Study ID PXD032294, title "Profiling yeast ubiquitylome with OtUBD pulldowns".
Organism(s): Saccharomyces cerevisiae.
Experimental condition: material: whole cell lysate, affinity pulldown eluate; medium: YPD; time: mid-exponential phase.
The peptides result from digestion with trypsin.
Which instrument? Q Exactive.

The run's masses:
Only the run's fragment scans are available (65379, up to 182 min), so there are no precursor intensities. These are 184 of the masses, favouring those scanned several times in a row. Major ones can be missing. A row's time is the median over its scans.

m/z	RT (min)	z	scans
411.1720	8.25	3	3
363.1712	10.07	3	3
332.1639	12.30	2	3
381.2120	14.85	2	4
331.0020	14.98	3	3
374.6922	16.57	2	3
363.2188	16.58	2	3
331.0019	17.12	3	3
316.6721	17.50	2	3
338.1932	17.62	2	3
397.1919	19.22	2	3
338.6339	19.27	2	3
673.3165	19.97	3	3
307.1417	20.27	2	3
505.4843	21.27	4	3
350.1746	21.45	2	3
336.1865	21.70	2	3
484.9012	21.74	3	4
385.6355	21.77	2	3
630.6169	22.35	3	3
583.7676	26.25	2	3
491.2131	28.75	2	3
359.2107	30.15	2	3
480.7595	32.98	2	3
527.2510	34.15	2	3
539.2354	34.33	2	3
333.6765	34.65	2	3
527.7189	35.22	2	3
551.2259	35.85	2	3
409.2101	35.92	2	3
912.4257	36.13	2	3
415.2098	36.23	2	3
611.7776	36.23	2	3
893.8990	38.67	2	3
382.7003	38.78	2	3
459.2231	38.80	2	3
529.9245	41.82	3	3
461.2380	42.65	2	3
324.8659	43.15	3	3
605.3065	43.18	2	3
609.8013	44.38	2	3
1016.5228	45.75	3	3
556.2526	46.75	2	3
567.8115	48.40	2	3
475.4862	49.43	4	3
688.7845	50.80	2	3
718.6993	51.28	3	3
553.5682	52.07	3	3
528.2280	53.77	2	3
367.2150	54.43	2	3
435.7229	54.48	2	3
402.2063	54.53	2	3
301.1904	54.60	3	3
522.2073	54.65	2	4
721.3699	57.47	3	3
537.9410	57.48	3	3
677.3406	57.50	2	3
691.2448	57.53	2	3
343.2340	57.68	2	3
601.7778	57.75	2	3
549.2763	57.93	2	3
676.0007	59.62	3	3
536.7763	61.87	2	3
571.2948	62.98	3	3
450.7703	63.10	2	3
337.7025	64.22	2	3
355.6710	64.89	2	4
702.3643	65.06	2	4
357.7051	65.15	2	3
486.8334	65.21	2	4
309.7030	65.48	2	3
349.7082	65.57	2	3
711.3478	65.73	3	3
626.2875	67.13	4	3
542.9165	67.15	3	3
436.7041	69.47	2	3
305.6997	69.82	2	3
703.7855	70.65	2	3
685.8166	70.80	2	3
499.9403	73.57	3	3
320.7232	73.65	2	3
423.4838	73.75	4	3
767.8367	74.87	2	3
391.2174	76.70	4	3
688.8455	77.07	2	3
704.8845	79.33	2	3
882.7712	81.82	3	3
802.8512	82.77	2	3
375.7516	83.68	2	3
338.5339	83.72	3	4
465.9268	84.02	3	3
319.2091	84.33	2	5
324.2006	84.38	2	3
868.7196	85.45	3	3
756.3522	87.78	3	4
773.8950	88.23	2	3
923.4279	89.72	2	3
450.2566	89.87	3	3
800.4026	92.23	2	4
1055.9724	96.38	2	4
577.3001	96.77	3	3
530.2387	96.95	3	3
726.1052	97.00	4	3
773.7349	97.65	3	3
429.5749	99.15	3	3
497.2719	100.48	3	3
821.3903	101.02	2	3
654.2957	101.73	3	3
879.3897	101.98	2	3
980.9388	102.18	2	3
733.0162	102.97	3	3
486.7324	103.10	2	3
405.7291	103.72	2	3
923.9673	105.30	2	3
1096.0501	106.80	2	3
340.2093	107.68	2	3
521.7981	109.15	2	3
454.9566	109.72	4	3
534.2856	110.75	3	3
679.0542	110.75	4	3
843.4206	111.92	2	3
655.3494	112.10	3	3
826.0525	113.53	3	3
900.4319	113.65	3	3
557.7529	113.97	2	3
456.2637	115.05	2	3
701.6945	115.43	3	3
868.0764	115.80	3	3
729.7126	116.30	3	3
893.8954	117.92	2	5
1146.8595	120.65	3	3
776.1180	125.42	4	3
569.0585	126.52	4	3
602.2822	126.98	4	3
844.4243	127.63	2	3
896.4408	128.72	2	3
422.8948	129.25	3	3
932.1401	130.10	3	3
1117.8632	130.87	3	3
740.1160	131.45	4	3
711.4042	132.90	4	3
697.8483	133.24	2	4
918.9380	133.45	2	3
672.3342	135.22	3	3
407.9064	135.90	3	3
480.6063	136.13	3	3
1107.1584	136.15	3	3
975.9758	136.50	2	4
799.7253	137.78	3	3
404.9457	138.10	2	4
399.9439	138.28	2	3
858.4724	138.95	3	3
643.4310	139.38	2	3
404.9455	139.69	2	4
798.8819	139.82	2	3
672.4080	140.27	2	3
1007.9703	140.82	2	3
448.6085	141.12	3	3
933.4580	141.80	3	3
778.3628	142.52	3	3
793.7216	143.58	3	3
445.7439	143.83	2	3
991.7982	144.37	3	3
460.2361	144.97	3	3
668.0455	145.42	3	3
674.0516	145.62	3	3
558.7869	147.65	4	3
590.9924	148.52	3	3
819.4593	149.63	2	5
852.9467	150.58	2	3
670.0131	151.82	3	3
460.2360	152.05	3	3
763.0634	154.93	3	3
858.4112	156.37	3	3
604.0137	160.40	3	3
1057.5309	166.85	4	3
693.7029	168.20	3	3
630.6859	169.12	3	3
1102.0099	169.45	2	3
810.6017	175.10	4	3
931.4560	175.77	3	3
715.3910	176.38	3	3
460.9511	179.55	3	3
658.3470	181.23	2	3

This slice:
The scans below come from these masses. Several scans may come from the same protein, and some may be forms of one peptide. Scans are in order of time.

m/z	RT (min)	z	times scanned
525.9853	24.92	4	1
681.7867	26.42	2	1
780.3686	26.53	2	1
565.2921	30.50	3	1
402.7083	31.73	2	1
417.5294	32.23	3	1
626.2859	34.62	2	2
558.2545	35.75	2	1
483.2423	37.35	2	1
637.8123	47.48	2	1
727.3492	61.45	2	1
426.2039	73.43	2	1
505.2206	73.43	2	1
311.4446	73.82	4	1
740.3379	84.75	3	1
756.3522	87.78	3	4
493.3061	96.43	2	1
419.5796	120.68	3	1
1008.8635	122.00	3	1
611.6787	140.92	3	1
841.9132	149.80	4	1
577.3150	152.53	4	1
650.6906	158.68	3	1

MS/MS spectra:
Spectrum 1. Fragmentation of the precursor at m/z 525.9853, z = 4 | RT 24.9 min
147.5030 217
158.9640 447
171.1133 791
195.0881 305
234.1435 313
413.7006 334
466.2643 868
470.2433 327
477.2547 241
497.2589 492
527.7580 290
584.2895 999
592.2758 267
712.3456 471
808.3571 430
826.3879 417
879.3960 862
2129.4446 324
Leading candidate: ANKDGDGSGNEDINQSGHQR picked at isotope +2
Estimated confidence: 90%
Other candidates: none
Assigned peaks: 497.2589: y4 | 584.2895: y5 | 712.3456: y6 | 826.3879: y7 | 413.7006: y7 2+ | 470.2433: y8 2+ | 527.7580: y9 2+ | 592.2758: y10 2+ | 195.0881: int. GH

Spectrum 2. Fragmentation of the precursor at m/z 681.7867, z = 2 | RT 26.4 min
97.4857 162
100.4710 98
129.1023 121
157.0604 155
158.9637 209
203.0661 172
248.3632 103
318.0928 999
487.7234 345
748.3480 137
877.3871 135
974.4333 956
Leading candidate: SDDAPEEQNTEK
Estimated confidence: 90%
Other candidates: none
Assigned peaks: 748.3480: y6 | 877.3871: y7 | 974.4333: y8 | 487.7234: y8 2+ | 203.0661: b2 | 318.0928: b3 | 129.1023: y1-H2O

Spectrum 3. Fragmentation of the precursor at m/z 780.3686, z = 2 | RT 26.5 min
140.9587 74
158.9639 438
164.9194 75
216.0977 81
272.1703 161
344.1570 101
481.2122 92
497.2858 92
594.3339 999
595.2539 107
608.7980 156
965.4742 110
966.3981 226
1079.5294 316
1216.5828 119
Leading candidate: SQQHNDQQPPQPR
Estimated confidence: 99%
Other candidates: none
Assigned peaks: 272.1703: y2 | 497.2858: y4 | 594.3339: y5 | 965.4742: y8 | 1079.5294: y9 | 1216.5828: y10 | 608.7980: y10 2+ | 216.0977: b2 | 344.1570: b3 | 481.2122: b4 | 595.2539: b5 | 966.3981: b8

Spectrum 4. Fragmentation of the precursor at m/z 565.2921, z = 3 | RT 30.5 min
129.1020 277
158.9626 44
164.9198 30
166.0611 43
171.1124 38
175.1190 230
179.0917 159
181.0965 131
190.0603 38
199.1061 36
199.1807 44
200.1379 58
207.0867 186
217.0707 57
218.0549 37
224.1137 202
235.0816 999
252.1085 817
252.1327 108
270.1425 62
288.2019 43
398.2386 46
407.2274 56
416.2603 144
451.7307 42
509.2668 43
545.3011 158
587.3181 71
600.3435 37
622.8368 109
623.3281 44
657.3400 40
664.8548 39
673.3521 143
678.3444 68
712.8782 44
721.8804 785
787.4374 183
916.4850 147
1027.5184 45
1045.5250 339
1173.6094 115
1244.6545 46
Leading candidate: NHPTAKEEK(+114.04)EQLR
Estimated confidence: 90%
Other candidates: none
Assigned peaks: 175.1190: y1 | 288.2019: y2 | 416.2603: y3 | 545.3011: y4 | 787.4374: y5 | 916.4850: y6 | 1045.5250: y7 | 1173.6094: y8 | 587.3181: y8 2+ | 1244.6545: y9 | 622.8368: y9 2+ | 673.3521: y10 2+ | 721.8804: y11 2+ | 252.1085: b2 | 1027.5184: y7-H2O | 712.8782: y11-H2O 2+ | 235.0816: b2-NH3 | 224.1137: a2 | 171.1124: int. PT-CO | 181.0965: int. PT-H2O | 199.1061: int. PT | 200.1379: int. AK | 252.1327: int. PTA-H2O | 270.1425: int. PTA | 398.2386: int. PTAK

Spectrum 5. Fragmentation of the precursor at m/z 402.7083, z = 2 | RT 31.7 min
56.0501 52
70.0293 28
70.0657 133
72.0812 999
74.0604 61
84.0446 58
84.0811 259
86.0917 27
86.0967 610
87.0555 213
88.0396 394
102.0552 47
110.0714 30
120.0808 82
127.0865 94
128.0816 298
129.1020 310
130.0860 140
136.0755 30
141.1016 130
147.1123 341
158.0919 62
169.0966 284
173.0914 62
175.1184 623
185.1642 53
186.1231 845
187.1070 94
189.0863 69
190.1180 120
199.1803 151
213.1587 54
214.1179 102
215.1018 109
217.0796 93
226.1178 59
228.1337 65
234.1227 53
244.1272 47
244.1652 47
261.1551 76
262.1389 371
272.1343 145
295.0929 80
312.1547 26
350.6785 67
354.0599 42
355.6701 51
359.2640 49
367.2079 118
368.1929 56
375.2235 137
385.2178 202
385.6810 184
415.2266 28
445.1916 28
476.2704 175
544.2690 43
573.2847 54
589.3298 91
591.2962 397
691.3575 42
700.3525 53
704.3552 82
Leading candidate: NVDTIDK
Estimated confidence: 99%
Other candidates: none
Assigned peaks: 147.1123: y1 | 262.1389: y2 | 375.2235: y3 | 476.2704: y4 | 591.2962: y5 | 214.1179: b2 | 129.1020: y1-H2O | 130.0860: y1-NH3 | 244.1272: y2-H2O | 573.2847: y5-H2O | 87.0555: a1 | 186.1231: a2 | 187.1070: int. VD-CO | 189.0863: int. DT-CO | 215.1018: int. VD | 217.0796: int. DT | 445.1916: int. DTID | 72.0812: imm(V) | 74.0604: imm(T) | 84.0811: imm(K-NH3) | 86.0967: imm(L/I) | 88.0396: imm(D)

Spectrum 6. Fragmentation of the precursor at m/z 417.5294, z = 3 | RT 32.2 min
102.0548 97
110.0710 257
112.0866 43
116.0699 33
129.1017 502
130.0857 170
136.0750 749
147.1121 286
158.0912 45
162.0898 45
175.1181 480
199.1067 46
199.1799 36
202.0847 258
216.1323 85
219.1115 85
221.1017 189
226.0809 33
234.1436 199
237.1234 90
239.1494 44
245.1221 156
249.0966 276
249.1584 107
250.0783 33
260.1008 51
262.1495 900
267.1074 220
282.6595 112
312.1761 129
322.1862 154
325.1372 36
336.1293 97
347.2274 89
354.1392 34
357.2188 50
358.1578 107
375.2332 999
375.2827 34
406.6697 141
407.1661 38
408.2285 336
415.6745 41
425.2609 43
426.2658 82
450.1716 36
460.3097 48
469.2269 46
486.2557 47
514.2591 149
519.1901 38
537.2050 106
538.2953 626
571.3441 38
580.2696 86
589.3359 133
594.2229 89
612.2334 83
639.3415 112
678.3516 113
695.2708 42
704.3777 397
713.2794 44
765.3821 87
Leading candidate: EHSNSGTYISR
Estimated confidence: 99%
Other candidates: none
Assigned peaks: 175.1181: y1 | 262.1495: y2 | 375.2332: y3 | 538.2953: y4 | 639.3415: y5 | 267.1074: b2 | 354.1392: b3 | 612.2334: b6 | 713.2794: b7 | 158.0912: y1-NH3 | 245.1221: y2-NH3 | 357.2188: y3-H2O | 678.3516: y6-H2O | 765.3821: y7-H2O | 249.0966: b2-H2O | 336.1293: b3-H2O | 450.1716: b4-H2O | 226.0809: b4-NH3 2+ | 537.2050: b5-H2O | 594.2229: b6-H2O | 695.2708: b7-H2O | 102.0548: a1 | 110.0710: imm(H) | 112.0866: imm(R-NH3) | 136.0750: imm(Y)

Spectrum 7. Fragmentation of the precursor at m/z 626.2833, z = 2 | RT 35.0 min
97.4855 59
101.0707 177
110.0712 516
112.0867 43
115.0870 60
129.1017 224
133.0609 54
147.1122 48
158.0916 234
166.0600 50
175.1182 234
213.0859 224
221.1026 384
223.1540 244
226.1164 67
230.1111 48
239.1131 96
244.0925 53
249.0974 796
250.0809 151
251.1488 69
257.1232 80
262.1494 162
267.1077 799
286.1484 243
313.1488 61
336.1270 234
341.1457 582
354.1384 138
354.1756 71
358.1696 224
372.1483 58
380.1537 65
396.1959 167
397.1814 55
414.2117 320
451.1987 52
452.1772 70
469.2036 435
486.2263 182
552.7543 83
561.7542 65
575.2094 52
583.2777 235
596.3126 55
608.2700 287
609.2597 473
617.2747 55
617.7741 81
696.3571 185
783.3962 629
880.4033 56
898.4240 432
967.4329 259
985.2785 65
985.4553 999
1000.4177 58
Relative to scan 6, the neutral mass is about 0.99 Da heavier. Shared peaks include that scan's b2, b3, y1 and y2.
Leading candidate: EHSN(+0.98)SGTYISR
Estimated confidence: 99%
Other candidates: none
Assigned peaks: 175.1182: y1 | 262.1494: y2 | 696.3571: y6 | 783.3962: y7 | 898.4240: y8 | 985.4553: y9 | 561.7542: y10 2+ | 267.1077: b2 | 354.1384: b3 | 158.0916: y1-NH3 | 880.4033: y8-H2O | 552.7543: y10-H2O 2+ | 249.0974: b2-H2O | 336.1270: b3-H2O | 239.1131: a2 | 617.2747: parent-H2O 2+ | 617.7741: parent-NH3 2+ | 110.0712: imm(H) | 112.0867: imm(R-NH3)

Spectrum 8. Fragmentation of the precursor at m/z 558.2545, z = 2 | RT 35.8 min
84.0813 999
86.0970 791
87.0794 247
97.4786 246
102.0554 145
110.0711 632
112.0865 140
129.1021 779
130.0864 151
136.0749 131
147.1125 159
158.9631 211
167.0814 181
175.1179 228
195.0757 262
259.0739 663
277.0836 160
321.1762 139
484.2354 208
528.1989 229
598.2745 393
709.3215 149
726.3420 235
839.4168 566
Leading candidate: EM(+15.99)IQNYSSK
Estimated confidence: 99%
Other candidates: none
Assigned peaks: 147.1125: y1 | 321.1762: y3 | 484.2354: y4 | 598.2745: y5 | 726.3420: y6 | 839.4168: y7 | 277.0836: b2 | 129.1021: y1-H2O | 130.0864: y1-NH3 | 709.3215: y6-NH3 | 259.0739: b2-H2O | 102.0554: a1 | 84.0813: imm(K-NH3) | 86.0970: imm(L/I) | 136.0749: imm(Y)

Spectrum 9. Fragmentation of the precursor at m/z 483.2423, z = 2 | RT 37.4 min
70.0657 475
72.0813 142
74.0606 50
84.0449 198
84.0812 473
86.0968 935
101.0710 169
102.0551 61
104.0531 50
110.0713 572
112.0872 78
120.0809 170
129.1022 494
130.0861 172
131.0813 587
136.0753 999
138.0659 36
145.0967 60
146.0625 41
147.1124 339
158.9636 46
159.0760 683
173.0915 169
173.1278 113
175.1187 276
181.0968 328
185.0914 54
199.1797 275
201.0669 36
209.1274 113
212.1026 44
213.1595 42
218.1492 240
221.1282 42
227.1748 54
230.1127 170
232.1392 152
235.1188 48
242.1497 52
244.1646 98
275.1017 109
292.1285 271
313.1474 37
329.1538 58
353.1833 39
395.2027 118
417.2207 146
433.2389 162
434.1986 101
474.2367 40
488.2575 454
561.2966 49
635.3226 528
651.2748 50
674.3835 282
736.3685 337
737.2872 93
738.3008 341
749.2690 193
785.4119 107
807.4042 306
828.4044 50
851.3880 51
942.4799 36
Leading candidate: SAATFANQR
Estimated confidence: 99%
Other candidates: none
Assigned peaks: 175.1187: y1 | 417.2207: y3 | 488.2575: y4 | 635.3226: y5 | 736.3685: y6 | 807.4042: y7 | 159.0760: b2 | 230.1127: b3 | 395.2027: y7-H2O 2+ | 212.1026: b3-H2O | 313.1474: b4-H2O | 131.0813: a2 | 474.2367: parent-H2O 2+ | 434.1986: int. TFAN | 74.0606: imm(T) | 84.0449: imm(Q-NH3) | 101.0710: imm(Q) | 112.0872: imm(R-NH3) | 120.0809: imm(F)

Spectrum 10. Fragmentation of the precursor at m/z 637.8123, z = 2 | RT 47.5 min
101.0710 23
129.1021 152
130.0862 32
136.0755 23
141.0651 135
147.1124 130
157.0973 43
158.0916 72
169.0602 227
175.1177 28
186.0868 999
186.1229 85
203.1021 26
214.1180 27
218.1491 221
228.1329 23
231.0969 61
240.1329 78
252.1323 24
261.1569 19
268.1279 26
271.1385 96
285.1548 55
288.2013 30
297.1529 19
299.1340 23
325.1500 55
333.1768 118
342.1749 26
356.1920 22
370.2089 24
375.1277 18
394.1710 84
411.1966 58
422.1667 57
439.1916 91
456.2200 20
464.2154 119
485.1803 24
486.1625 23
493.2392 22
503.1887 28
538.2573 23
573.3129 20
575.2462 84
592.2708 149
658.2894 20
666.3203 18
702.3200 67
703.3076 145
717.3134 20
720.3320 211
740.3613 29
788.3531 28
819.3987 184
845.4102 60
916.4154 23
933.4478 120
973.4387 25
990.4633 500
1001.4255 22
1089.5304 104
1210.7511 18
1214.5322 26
Leading candidate: ANVGNVQQMDAK
Estimated confidence: 99%
Other candidates: none
Assigned peaks: 147.1124: y1 | 218.1491: y2 | 333.1768: y3 | 464.2154: y4 | 592.2708: y5 | 720.3320: y6 | 819.3987: y7 | 933.4478: y8 | 990.4633: y9 | 1089.5304: y10 | 186.0868: b2 | 285.1548: b3 | 342.1749: b4 | 456.2200: b5 | 129.1021: y1-H2O | 130.0862: y1-NH3 | 575.2462: y5-NH3 | 702.3200: y6-H2O | 703.3076: y6-NH3 | 916.4154: y8-NH3 | 973.4387: y9-NH3 | 169.0602: b2-NH3 | 268.1279: b3-NH3 | 325.1500: b4-NH3 | 439.1916: b5-NH3 | 538.2573: b6-NH3 | 666.3203: b7-NH3 | 158.0916: a2 | 157.0973: int. VG | 186.1229: int. NV-CO | 214.1180: int. NV | 228.1329: int. VQ | 271.1385: int. NVG | 356.1920: int. VQQ | 370.2089: int. VGNV | 503.1887: int. QQMD | 101.0710: imm(Q)

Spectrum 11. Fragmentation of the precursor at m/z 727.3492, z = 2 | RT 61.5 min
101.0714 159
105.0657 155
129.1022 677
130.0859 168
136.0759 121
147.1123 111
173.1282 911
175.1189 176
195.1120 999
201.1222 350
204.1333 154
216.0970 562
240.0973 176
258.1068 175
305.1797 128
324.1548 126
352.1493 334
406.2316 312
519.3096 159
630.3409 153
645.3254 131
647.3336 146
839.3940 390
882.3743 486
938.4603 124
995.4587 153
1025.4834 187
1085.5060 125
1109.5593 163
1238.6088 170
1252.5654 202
Leading candidate: SQESM(+15.99)ENILTTGK
Estimated confidence: 99%
Other candidates: none
Assigned peaks: 147.1123: y1 | 204.1333: y2 | 305.1797: y3 | 406.2316: y4 | 519.3096: y5 | 1109.5593: y10 | 1238.6088: y11 | 216.0970: b2 | 129.1022: y1-H2O | 130.0859: y1-NH3 | 1085.5060: b10-CH4SO | 101.0714: imm(Q)

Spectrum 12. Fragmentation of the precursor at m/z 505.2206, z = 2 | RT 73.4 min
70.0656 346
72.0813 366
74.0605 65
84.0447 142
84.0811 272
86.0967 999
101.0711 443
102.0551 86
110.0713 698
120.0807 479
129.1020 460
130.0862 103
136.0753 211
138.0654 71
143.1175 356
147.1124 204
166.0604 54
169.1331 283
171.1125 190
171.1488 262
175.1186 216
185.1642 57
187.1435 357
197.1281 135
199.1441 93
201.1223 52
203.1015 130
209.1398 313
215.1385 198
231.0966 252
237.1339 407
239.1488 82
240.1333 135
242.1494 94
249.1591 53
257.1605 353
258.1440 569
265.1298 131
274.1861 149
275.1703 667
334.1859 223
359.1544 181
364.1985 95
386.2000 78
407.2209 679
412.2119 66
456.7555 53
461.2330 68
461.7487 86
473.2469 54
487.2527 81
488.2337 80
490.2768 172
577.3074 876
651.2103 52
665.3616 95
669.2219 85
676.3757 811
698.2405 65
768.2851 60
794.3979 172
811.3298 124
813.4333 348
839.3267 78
Leading candidate: GLAVEC(+45.99)EDK
Estimated confidence: 99%
Other candidates: none
Assigned peaks: 147.1124: y1 | 669.2219: y5 | 768.2851: y6 | 839.3267: y7 | 171.1125: b2 | 242.1494: b3 | 129.1020: y1-H2O | 130.0862: y1-NH3 | 651.2103: y5-H2O | 143.1175: a2 | 72.0813: imm(V) | 84.0447: imm(E-H2O) | 84.0811: imm(K-NH3) | 86.0967: imm(L/I) | 102.0551: imm(E)

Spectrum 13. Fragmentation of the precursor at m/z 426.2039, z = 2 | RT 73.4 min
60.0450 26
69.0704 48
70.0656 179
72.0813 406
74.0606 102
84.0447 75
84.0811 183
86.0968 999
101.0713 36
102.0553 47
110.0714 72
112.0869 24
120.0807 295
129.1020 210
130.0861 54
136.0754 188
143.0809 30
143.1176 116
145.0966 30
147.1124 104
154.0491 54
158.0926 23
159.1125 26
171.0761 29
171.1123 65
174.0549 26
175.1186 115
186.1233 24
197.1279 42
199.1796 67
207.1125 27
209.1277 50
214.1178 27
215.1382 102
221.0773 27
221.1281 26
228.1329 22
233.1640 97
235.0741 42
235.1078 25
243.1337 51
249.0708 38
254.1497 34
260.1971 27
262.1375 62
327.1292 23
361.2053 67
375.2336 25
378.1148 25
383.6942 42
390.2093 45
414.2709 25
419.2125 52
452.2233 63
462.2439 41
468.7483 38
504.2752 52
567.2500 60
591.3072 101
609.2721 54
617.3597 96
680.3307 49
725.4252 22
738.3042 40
Leading candidate: IEC(+45.99)VVDK
Estimated confidence: 98%
Other candidates: none
Assigned peaks: 147.1124: y1 | 262.1375: y2 | 361.2053: y3 | 609.2721: y5 | 738.3042: y6 | 243.1337: b2 | 129.1020: y1-H2O | 130.0861: y1-NH3 | 215.1382: a2 | 378.1148: int. EC(+45.99)V | 72.0813: imm(V) | 84.0447: imm(E-H2O) | 84.0811: imm(K-NH3) | 86.0968: imm(L/I) | 102.0553: imm(E)

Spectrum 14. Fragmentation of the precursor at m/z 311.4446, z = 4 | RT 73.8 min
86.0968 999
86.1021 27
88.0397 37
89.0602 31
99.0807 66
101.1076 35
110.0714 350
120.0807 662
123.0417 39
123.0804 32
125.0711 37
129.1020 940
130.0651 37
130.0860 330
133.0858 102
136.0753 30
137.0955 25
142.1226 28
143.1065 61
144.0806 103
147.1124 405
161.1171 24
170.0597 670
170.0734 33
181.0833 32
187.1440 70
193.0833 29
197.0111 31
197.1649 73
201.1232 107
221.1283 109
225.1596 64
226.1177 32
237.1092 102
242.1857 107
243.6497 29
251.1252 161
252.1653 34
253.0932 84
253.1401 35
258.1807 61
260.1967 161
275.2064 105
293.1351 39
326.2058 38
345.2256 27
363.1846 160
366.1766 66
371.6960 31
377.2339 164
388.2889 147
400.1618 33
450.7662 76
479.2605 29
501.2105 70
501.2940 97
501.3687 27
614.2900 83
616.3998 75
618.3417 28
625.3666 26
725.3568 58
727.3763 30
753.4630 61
Leading candidate: KLTFHDILKK
Estimated confidence: 99%
Other candidates: none
Assigned peaks: 147.1124: y1 | 275.2064: y2 | 388.2889: y3 | 501.3687: y4 | 616.3998: y5 | 753.4630: y6 | 377.2339: y6 2+ | 450.7662: y7 2+ | 501.2940: y8 2+ | 242.1857: b2 | 371.6960: b6 2+ | 129.1020: y1-H2O | 130.0860: y1-NH3 | 258.1807: y2-NH3 | 225.1596: b2-NH3 | 326.2058: b3-NH3 | 725.3568: b6-NH3 | 363.1846: b6-NH3 2+ | 101.1076: a1 | 253.0932: int. HD | 366.1766: int. HDI | 400.1618: int. FHD | 479.2605: int. HDIL | 501.2105: int. TFHD | 86.0968: imm(L/I) | 88.0397: imm(D) | 110.0714: imm(H) | 120.0807: imm(F)

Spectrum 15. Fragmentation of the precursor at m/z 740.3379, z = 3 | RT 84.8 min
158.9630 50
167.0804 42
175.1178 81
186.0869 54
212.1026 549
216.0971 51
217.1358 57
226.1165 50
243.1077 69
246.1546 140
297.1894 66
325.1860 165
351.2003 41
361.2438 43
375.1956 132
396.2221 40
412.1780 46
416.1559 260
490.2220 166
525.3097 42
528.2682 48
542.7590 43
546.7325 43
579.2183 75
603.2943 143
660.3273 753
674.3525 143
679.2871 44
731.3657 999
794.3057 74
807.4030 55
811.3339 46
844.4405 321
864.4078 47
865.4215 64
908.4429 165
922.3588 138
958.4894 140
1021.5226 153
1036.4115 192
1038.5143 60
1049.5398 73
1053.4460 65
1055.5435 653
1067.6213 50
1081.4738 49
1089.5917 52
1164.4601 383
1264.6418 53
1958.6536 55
Leading candidate: DYHYTNQGGQPNIAGIDEAR
Estimated confidence: 90%
Other candidates: none
Assigned peaks: 175.1178: y1 | 246.1546: y2 | 375.1956: y3 | 490.2220: y4 | 660.3273: y6 | 731.3657: y7 | 844.4405: y8 | 958.4894: y9 | 1055.5435: y10 | 528.2682: y10 2+ | 416.1559: b3 | 579.2183: b4 | 794.3057: b6 | 922.3588: b7 | 1036.4115: b9 | 1164.4601: b10 | 1038.5143: y10-NH3 | 679.2871: b12-H2O 2+ | 186.0869: int. QG | 212.1026: int. PN | 216.0971: int. TN | 226.1165: int. QP | 243.1077: int. NQ | 325.1860: int. PNI | 396.2221: int. PNIA

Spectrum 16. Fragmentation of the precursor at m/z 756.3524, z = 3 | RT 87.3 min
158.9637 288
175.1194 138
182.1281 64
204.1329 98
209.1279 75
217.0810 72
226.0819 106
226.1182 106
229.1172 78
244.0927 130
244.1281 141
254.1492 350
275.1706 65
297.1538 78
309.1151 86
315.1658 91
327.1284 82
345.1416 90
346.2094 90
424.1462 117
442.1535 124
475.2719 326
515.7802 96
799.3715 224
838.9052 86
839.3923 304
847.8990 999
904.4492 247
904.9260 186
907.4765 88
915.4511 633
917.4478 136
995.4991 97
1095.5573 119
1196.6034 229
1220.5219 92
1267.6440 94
Leading candidate: ENTDLPPSYEEITSTN(+0.98)GSRR
Estimated confidence: 80%
Other candidates: none
Assigned peaks: 175.1194: y1 | 475.2719: y4 | 799.3715: y14 2+ | 847.8990: y15 2+ | 904.4492: y16 2+ | 244.0927: b2 | 345.1416: b3 | 838.9052: y15-H2O 2+ | 839.3923: y15-NH3 2+ | 226.0819: b2-H2O | 327.1284: b3-H2O | 442.1535: b4-H2O | 217.0810: int. TD | 229.1172: int. DL

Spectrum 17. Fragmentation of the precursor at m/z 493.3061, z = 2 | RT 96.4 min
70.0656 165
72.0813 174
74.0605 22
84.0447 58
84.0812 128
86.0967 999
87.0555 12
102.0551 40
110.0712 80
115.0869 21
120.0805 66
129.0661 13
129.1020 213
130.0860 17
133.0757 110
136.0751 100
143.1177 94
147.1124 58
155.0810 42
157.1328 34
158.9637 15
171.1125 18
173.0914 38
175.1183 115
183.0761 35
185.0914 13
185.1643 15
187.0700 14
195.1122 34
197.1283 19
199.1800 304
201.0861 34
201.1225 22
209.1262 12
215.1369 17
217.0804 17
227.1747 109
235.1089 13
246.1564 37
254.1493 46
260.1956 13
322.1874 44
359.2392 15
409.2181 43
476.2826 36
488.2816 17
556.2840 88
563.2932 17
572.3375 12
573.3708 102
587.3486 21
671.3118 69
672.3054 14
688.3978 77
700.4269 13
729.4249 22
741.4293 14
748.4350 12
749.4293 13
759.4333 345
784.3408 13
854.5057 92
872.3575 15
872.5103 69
Leading candidate: ILADTLIAR
Estimated confidence: 99%
Other candidates: none
Assigned peaks: 175.1183: y1 | 246.1564: y2 | 359.2392: y3 | 573.3708: y5 | 688.3978: y6 | 759.4333: y7 | 872.5103: y8 | 227.1747: b2 | 741.4293: y7-H2O | 854.5057: y8-H2O | 199.1800: a2 | 187.0700: int. AD | 197.1283: int. TL-H2O | 215.1369: int. TL | 217.0804: int. DT | 74.0605: imm(T) | 86.0967: imm(L/I)

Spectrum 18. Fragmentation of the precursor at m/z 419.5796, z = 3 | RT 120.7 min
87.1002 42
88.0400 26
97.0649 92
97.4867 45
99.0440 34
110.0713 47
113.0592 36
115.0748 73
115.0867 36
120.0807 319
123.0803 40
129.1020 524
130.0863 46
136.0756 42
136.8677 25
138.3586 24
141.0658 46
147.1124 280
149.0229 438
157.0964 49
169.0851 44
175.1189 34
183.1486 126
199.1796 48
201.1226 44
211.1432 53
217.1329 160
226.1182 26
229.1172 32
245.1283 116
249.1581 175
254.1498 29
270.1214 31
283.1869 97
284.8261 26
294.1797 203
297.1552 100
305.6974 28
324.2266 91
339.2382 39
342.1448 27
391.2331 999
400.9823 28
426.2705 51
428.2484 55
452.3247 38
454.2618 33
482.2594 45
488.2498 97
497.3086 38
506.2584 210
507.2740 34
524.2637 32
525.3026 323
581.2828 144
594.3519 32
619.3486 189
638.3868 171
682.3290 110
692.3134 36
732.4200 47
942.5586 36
Leading candidate: ADKPILLDPFK
Estimated confidence: 99%
Other candidates: none
Assigned peaks: 147.1124: y1 | 294.1797: y2 | 391.2331: y3 | 506.2584: y4 | 619.3486: y5 | 732.4200: y6 | 942.5586: y8 | 525.3026: b5 | 638.3868: b6 | 129.1020: y1-H2O | 130.0863: y1-NH3 | 488.2498: y4-H2O | 297.1552: b3-H2O | 254.1498: b5-H2O 2+ | 497.3086: a5 | 183.1486: int. PI-CO | 201.1226: int. LD-CO | 211.1432: int. PI | 217.1329: int. PF-CO | 229.1172: int. LD | 245.1283: int. PF | 324.2266: int. PIL | 339.2382: int. KPI | 452.3247: int. KPIL | 454.2618: int. DKPI | 88.0400: imm(D) | 120.0807: imm(F)

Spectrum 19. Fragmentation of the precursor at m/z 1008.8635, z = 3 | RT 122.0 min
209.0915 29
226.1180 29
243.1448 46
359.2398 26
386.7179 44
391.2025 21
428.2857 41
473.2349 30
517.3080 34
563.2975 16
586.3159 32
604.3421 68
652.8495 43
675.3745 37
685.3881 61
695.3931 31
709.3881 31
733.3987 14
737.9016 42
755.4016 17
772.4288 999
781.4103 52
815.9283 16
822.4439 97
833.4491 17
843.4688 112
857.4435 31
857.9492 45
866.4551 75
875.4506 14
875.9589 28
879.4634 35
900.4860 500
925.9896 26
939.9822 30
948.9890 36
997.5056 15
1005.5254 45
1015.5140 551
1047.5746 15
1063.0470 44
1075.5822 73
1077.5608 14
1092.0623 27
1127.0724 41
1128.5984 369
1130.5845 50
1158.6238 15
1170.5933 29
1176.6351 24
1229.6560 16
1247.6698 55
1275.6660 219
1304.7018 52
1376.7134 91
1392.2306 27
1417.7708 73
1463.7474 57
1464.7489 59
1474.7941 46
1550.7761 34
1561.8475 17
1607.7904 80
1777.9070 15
Leading candidate: NKTELVHGPVTAGLGSSTFLDGAPASSAAIR
Estimated confidence: 99%
Other candidates: none
Assigned peaks: 359.2398: y3 | 517.3080: y5 | 604.3421: y6 | 675.3745: y7 | 772.4288: y8 | 386.7179: y8 2+ | 843.4688: y9 | 900.4860: y10 | 1015.5140: y11 | 1128.5984: y12 | 1275.6660: y13 | 1376.7134: y14 | 1463.7474: y15 | 1550.7761: y16 | 1607.7904: y17 | 1777.9070: y19 | 1170.5933: y25 2+ | 243.1448: b2 | 473.2349: b4 | 586.3159: b5 | 685.3881: b6 | 822.4439: b7 | 879.4634: b8 | 1075.5822: b10 | 1176.6351: b11 | 1247.6698: b12 | 1304.7018: b13 | 652.8495: b13 2+ | 1417.7708: b14 | 709.3881: b14 2+ | 1474.7941: b15 | 737.9016: b15 2+ | 1561.8475: b16 | 781.4103: b16 2+ | 875.4506: b18 2+ | 948.9890: b19 2+ | 1005.5254: b20 2+ | 1063.0470: b21 2+ | 1127.0724: b23 2+ | 755.4016: y8-NH3 | 997.5056: y11-H2O | 226.1180: b2-NH3 | 1158.6238: b11-H2O | 1229.6560: b12-H2O | 815.9283: b17-H2O 2+ | 866.4551: b18-H2O 2+ | 939.9822: b19-H2O 2+ | 875.9589: b18 2+ 13C | 1464.7489: y15 13C

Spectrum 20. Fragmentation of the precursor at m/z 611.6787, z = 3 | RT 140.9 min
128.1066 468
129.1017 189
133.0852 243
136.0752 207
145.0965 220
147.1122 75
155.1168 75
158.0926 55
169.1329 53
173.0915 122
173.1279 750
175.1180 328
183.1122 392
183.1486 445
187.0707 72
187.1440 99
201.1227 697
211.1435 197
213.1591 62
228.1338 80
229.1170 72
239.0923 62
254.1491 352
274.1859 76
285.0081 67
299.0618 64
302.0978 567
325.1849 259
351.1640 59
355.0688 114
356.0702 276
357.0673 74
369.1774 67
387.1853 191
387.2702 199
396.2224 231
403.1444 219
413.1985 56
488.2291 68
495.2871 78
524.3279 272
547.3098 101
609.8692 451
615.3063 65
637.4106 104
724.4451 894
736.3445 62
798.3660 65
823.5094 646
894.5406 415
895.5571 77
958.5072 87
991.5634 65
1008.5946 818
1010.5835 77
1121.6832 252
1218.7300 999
Leading candidate: VTADDLPLNAVSLHLVR
Estimated confidence: 99%
Other candidates: none
Assigned peaks: 175.1180: y1 | 274.1859: y2 | 387.2702: y3 | 524.3279: y4 | 637.4106: y5 | 724.4451: y6 | 823.5094: y7 | 894.5406: y8 | 1008.5946: y9 | 1121.6832: y10 | 1218.7300: y11 | 609.8692: y11 2+ | 201.1227: b2 | 387.1853: b4 | 158.0926: y1-NH3 | 991.5634: y9-NH3 | 183.1122: b2-H2O | 254.1491: b3-H2O | 369.1774: b4-H2O | 173.1279: a2 | 145.0965: int. TA-CO | 173.0915: int. TA | 183.1486: int. LP-CO | 187.0707: int. AD | 211.1435: int. LP | 213.1591: int. LV | 228.1338: int. LN | 229.1170: int. DL | 302.0978: int. ADD | 325.1849: int. PLN | 396.2224: int. PLNA | 403.1444: int. TADD | 495.2871: int. PLNAV

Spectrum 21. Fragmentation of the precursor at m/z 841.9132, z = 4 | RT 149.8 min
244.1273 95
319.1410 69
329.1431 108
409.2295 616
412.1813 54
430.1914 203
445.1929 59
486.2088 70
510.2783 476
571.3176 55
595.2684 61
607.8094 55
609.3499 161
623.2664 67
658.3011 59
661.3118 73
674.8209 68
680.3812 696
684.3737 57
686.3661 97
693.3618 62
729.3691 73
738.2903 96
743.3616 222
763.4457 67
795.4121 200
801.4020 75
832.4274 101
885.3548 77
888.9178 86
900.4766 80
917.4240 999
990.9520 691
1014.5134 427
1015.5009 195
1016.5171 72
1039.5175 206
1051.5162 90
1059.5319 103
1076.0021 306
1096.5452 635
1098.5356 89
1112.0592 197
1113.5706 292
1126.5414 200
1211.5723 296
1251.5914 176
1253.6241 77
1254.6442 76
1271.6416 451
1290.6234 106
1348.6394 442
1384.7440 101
Leading candidate: NVDTIDKLDVTGLFGGSFHHDGPFDAVTPHR
Estimated confidence: 99%
Other candidates: none
Assigned peaks: 409.2295: y3 | 510.2783: y4 | 609.3499: y5 | 680.3812: y6 | 795.4121: y7 | 1039.5175: y9 | 1096.5452: y10 | 1211.5723: y11 | 1348.6394: y12 | 674.8209: y12 2+ | 743.3616: y13 2+ | 888.9178: y16 2+ | 917.4240: y17 2+ | 990.9520: y18 2+ | 1076.0021: y20 2+ | 1126.5414: y21 2+ | 329.1431: b3 | 430.1914: b4 | 658.3011: b6 | 1014.5134: b9 | 1113.5706: b10 | 607.8094: b11 2+ | 1271.6416: b12 | 1384.7440: b13 | 412.1813: b4-H2O | 1253.6241: b12-H2O | 1254.6442: b12-NH3 | 244.1273: int. DK | 445.1929: int. DTID

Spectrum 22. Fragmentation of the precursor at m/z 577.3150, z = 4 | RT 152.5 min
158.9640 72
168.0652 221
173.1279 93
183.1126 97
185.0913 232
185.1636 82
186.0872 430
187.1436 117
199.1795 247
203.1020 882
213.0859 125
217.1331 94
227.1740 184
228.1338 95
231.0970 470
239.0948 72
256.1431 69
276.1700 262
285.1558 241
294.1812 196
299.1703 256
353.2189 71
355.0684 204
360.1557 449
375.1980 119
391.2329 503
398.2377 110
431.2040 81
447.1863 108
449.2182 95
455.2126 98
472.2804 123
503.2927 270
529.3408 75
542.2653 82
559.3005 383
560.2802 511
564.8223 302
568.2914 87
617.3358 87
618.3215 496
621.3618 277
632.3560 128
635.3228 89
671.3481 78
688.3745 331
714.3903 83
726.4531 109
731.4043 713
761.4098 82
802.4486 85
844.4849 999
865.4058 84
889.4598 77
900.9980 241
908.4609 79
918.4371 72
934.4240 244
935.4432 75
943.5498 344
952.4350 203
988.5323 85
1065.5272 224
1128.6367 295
Leading candidate: TEFKPFDSLIGQVILDKNNK
Estimated confidence: 99%
Other candidates: none
Assigned peaks: 375.1980: y3 | 503.2927: y4 | 618.3215: y5 | 731.4043: y6 | 844.4849: y7 | 943.5498: y8 | 472.2804: y8 2+ | 1128.6367: y10 | 564.8223: y10 2+ | 621.3618: y11 2+ | 900.9980: y16 2+ | 231.0970: b2 | 865.4058: b7 | 952.4350: b8 | 1065.5272: b9 | 213.0859: b2-H2O | 360.1557: b3-H2O | 934.4240: b8-H2O | 203.1020: a2 | 186.0872: int. GQ | 199.1795: int. LI-CO | 227.1740: int. LI | 228.1338: int. QV | 276.1700: int. FK | 285.1558: int. GQV | 299.1703: int. IGQ | 398.2377: int. IGQV | 447.1863: int. PFDS

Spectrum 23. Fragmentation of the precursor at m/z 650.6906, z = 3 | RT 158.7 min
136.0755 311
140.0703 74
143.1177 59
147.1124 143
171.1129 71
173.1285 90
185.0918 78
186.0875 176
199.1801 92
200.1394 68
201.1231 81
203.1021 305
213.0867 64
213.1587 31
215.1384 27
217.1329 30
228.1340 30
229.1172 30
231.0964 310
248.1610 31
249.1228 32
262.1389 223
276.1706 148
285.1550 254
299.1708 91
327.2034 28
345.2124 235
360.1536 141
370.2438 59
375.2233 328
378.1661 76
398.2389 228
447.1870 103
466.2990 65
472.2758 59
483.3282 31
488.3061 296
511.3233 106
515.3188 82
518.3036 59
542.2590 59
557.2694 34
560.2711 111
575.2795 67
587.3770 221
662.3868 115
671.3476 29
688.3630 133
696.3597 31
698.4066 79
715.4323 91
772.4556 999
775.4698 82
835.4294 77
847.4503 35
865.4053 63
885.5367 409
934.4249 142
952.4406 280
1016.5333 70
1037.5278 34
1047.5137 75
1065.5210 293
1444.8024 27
Against scan 22, the neutral mass is about 356.18 Da lighter. Recurring here: that scan's b2, b7, b8 and b9. Shifted by that mass: scan 22's y4 to 147.1124 (y1 here), y5 to 262.1389 (y2 here), y6 to 375.2233 (y3 here), y7 to 488.3061 (y4 here), y8 to 587.3770 (y5 here).
Leading candidate: TEFKPFDSLIGQVILDK
Estimated confidence: 99%
Other candidates: none
Assigned peaks: 147.1124: y1 | 262.1389: y2 | 375.2233: y3 | 488.3061: y4 | 587.3770: y5 | 715.4323: y6 | 772.4556: y7 | 885.5367: y8 | 1444.8024: y13 | 231.0964: b2 | 378.1661: b3 | 865.4053: b7 | 952.4406: b8 | 1065.5210: b9 | 698.4066: y6-NH3 | 213.0867: b2-H2O | 360.1536: b3-H2O | 934.4249: b8-H2O | 1047.5137: b9-H2O | 203.1021: a2 | 1037.5278: a9 | 143.1177: int. IG-CO | 171.1129: int. IG | 173.1285: int. SL-CO | 186.0875: int. GQ | 200.1394: int. QV-CO | 201.1231: int. SL | 213.1587: int. VI | 228.1340: int. QV | 229.1172: int. LD | 276.1706: int. FK | 285.1550: int. GQV | 299.1708: int. IGQ | 398.2389: int. IGQV | 447.1870: int. PFDS | 560.2711: int. PFDSL

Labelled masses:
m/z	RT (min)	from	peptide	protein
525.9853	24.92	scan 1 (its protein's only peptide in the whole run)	ANKDGDGSGNEDINQSGHQR picked at isotope +2	CDC23 (rests on one peptide)
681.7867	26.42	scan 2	SDDAPEEQNTEK	MYO4
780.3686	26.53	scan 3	SQQHNDQQPPQPR	TRM5
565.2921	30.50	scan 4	NHPTAKEEK(+114.04)EQLR	PAL1
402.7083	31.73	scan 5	NVDTIDK	PAL1 (or a close relative)
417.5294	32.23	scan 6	EHSNSGTYISR	PAL1
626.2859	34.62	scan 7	EHSN(+0.98)SGTYISR	PAL1
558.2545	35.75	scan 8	EM(+15.99)IQNYSSK	MYO4
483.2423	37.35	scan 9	SAATFANQR	CNS1
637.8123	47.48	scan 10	ANVGNVQQMDAK	PAL1
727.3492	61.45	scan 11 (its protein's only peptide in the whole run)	SQESM(+15.99)ENILTTGK	CDC23 (rests on one peptide)
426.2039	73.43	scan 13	IEC(+45.99)VVDK	TRM5
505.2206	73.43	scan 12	GLAVEC(+45.99)EDK	CNS1
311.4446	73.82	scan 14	KLTFHDILKK	CNS1
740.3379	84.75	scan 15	DYHYTNQGGQPNIAGIDEAR	MYO4
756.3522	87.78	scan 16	ENTDLPPSYEEITSTN(+0.98)GSRR (uncertain)	PAL1, if the peptide is right
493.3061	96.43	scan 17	ILADTLIAR	MIL1
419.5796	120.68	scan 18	ADKPILLDPFK	MIL1
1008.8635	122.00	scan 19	NKTELVHGPVTAGLGSSTFLDGAPASSAAIR	PAL1
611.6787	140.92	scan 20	VTADDLPLNAVSLHLVR	TRM5
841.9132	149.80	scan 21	NVDTIDKLDVTGLFGGSFHHDGPFDAVTPHR	PAL1
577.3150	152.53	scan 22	TEFKPFDSLIGQVILDKNNK	TRM5
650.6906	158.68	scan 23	TEFKPFDSLIGQVILDK	TRM5

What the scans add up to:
- Scans 1 and 11: 2 peptides of Anaphase-promoting complex subunit CDC23 (CDC23, P16522). These scans cover residues 132-144 and 152-171 of its 626 residues.
- Scans 2, 8 and 15: 3 peptides of Myosin-4 (MYO4, P32492). These scans cover residues 124-132, 292-311 and 613-624 of its 1471 residues.
- Scans 3, 13, 20, 22 and 23: 5 peptides of tRNA (guanine(37)-N(1))-methyltransferase (TRM5, P38793). These scans cover residues 191-217, 371-383 and 464-480 of its 499 residues.
- Scans 4, 5, 6, 7, 10, 19 and 21: 6 peptides of Protein PAL1 (PAL1, Q05518). These scans cover residues 130-142, 193-203, 234-264 and 329-371 of its 499 residues. 1 of the peptides could also come from a close relative. Scan 16 may belong here too.
- Scans 9, 12 and 14: 3 peptides of Hsp70/Hsp90 co-chaperone CNS1 (CNS1, P33313). These scans cover residues 109-117, 176-184 and 336-345 of its 385 residues.
- Scans 17 and 18: 2 peptides of Probable lipase MIL1 (MIL1, P43564). These scans cover residues 105-115 and 738-746 of its 1073 residues.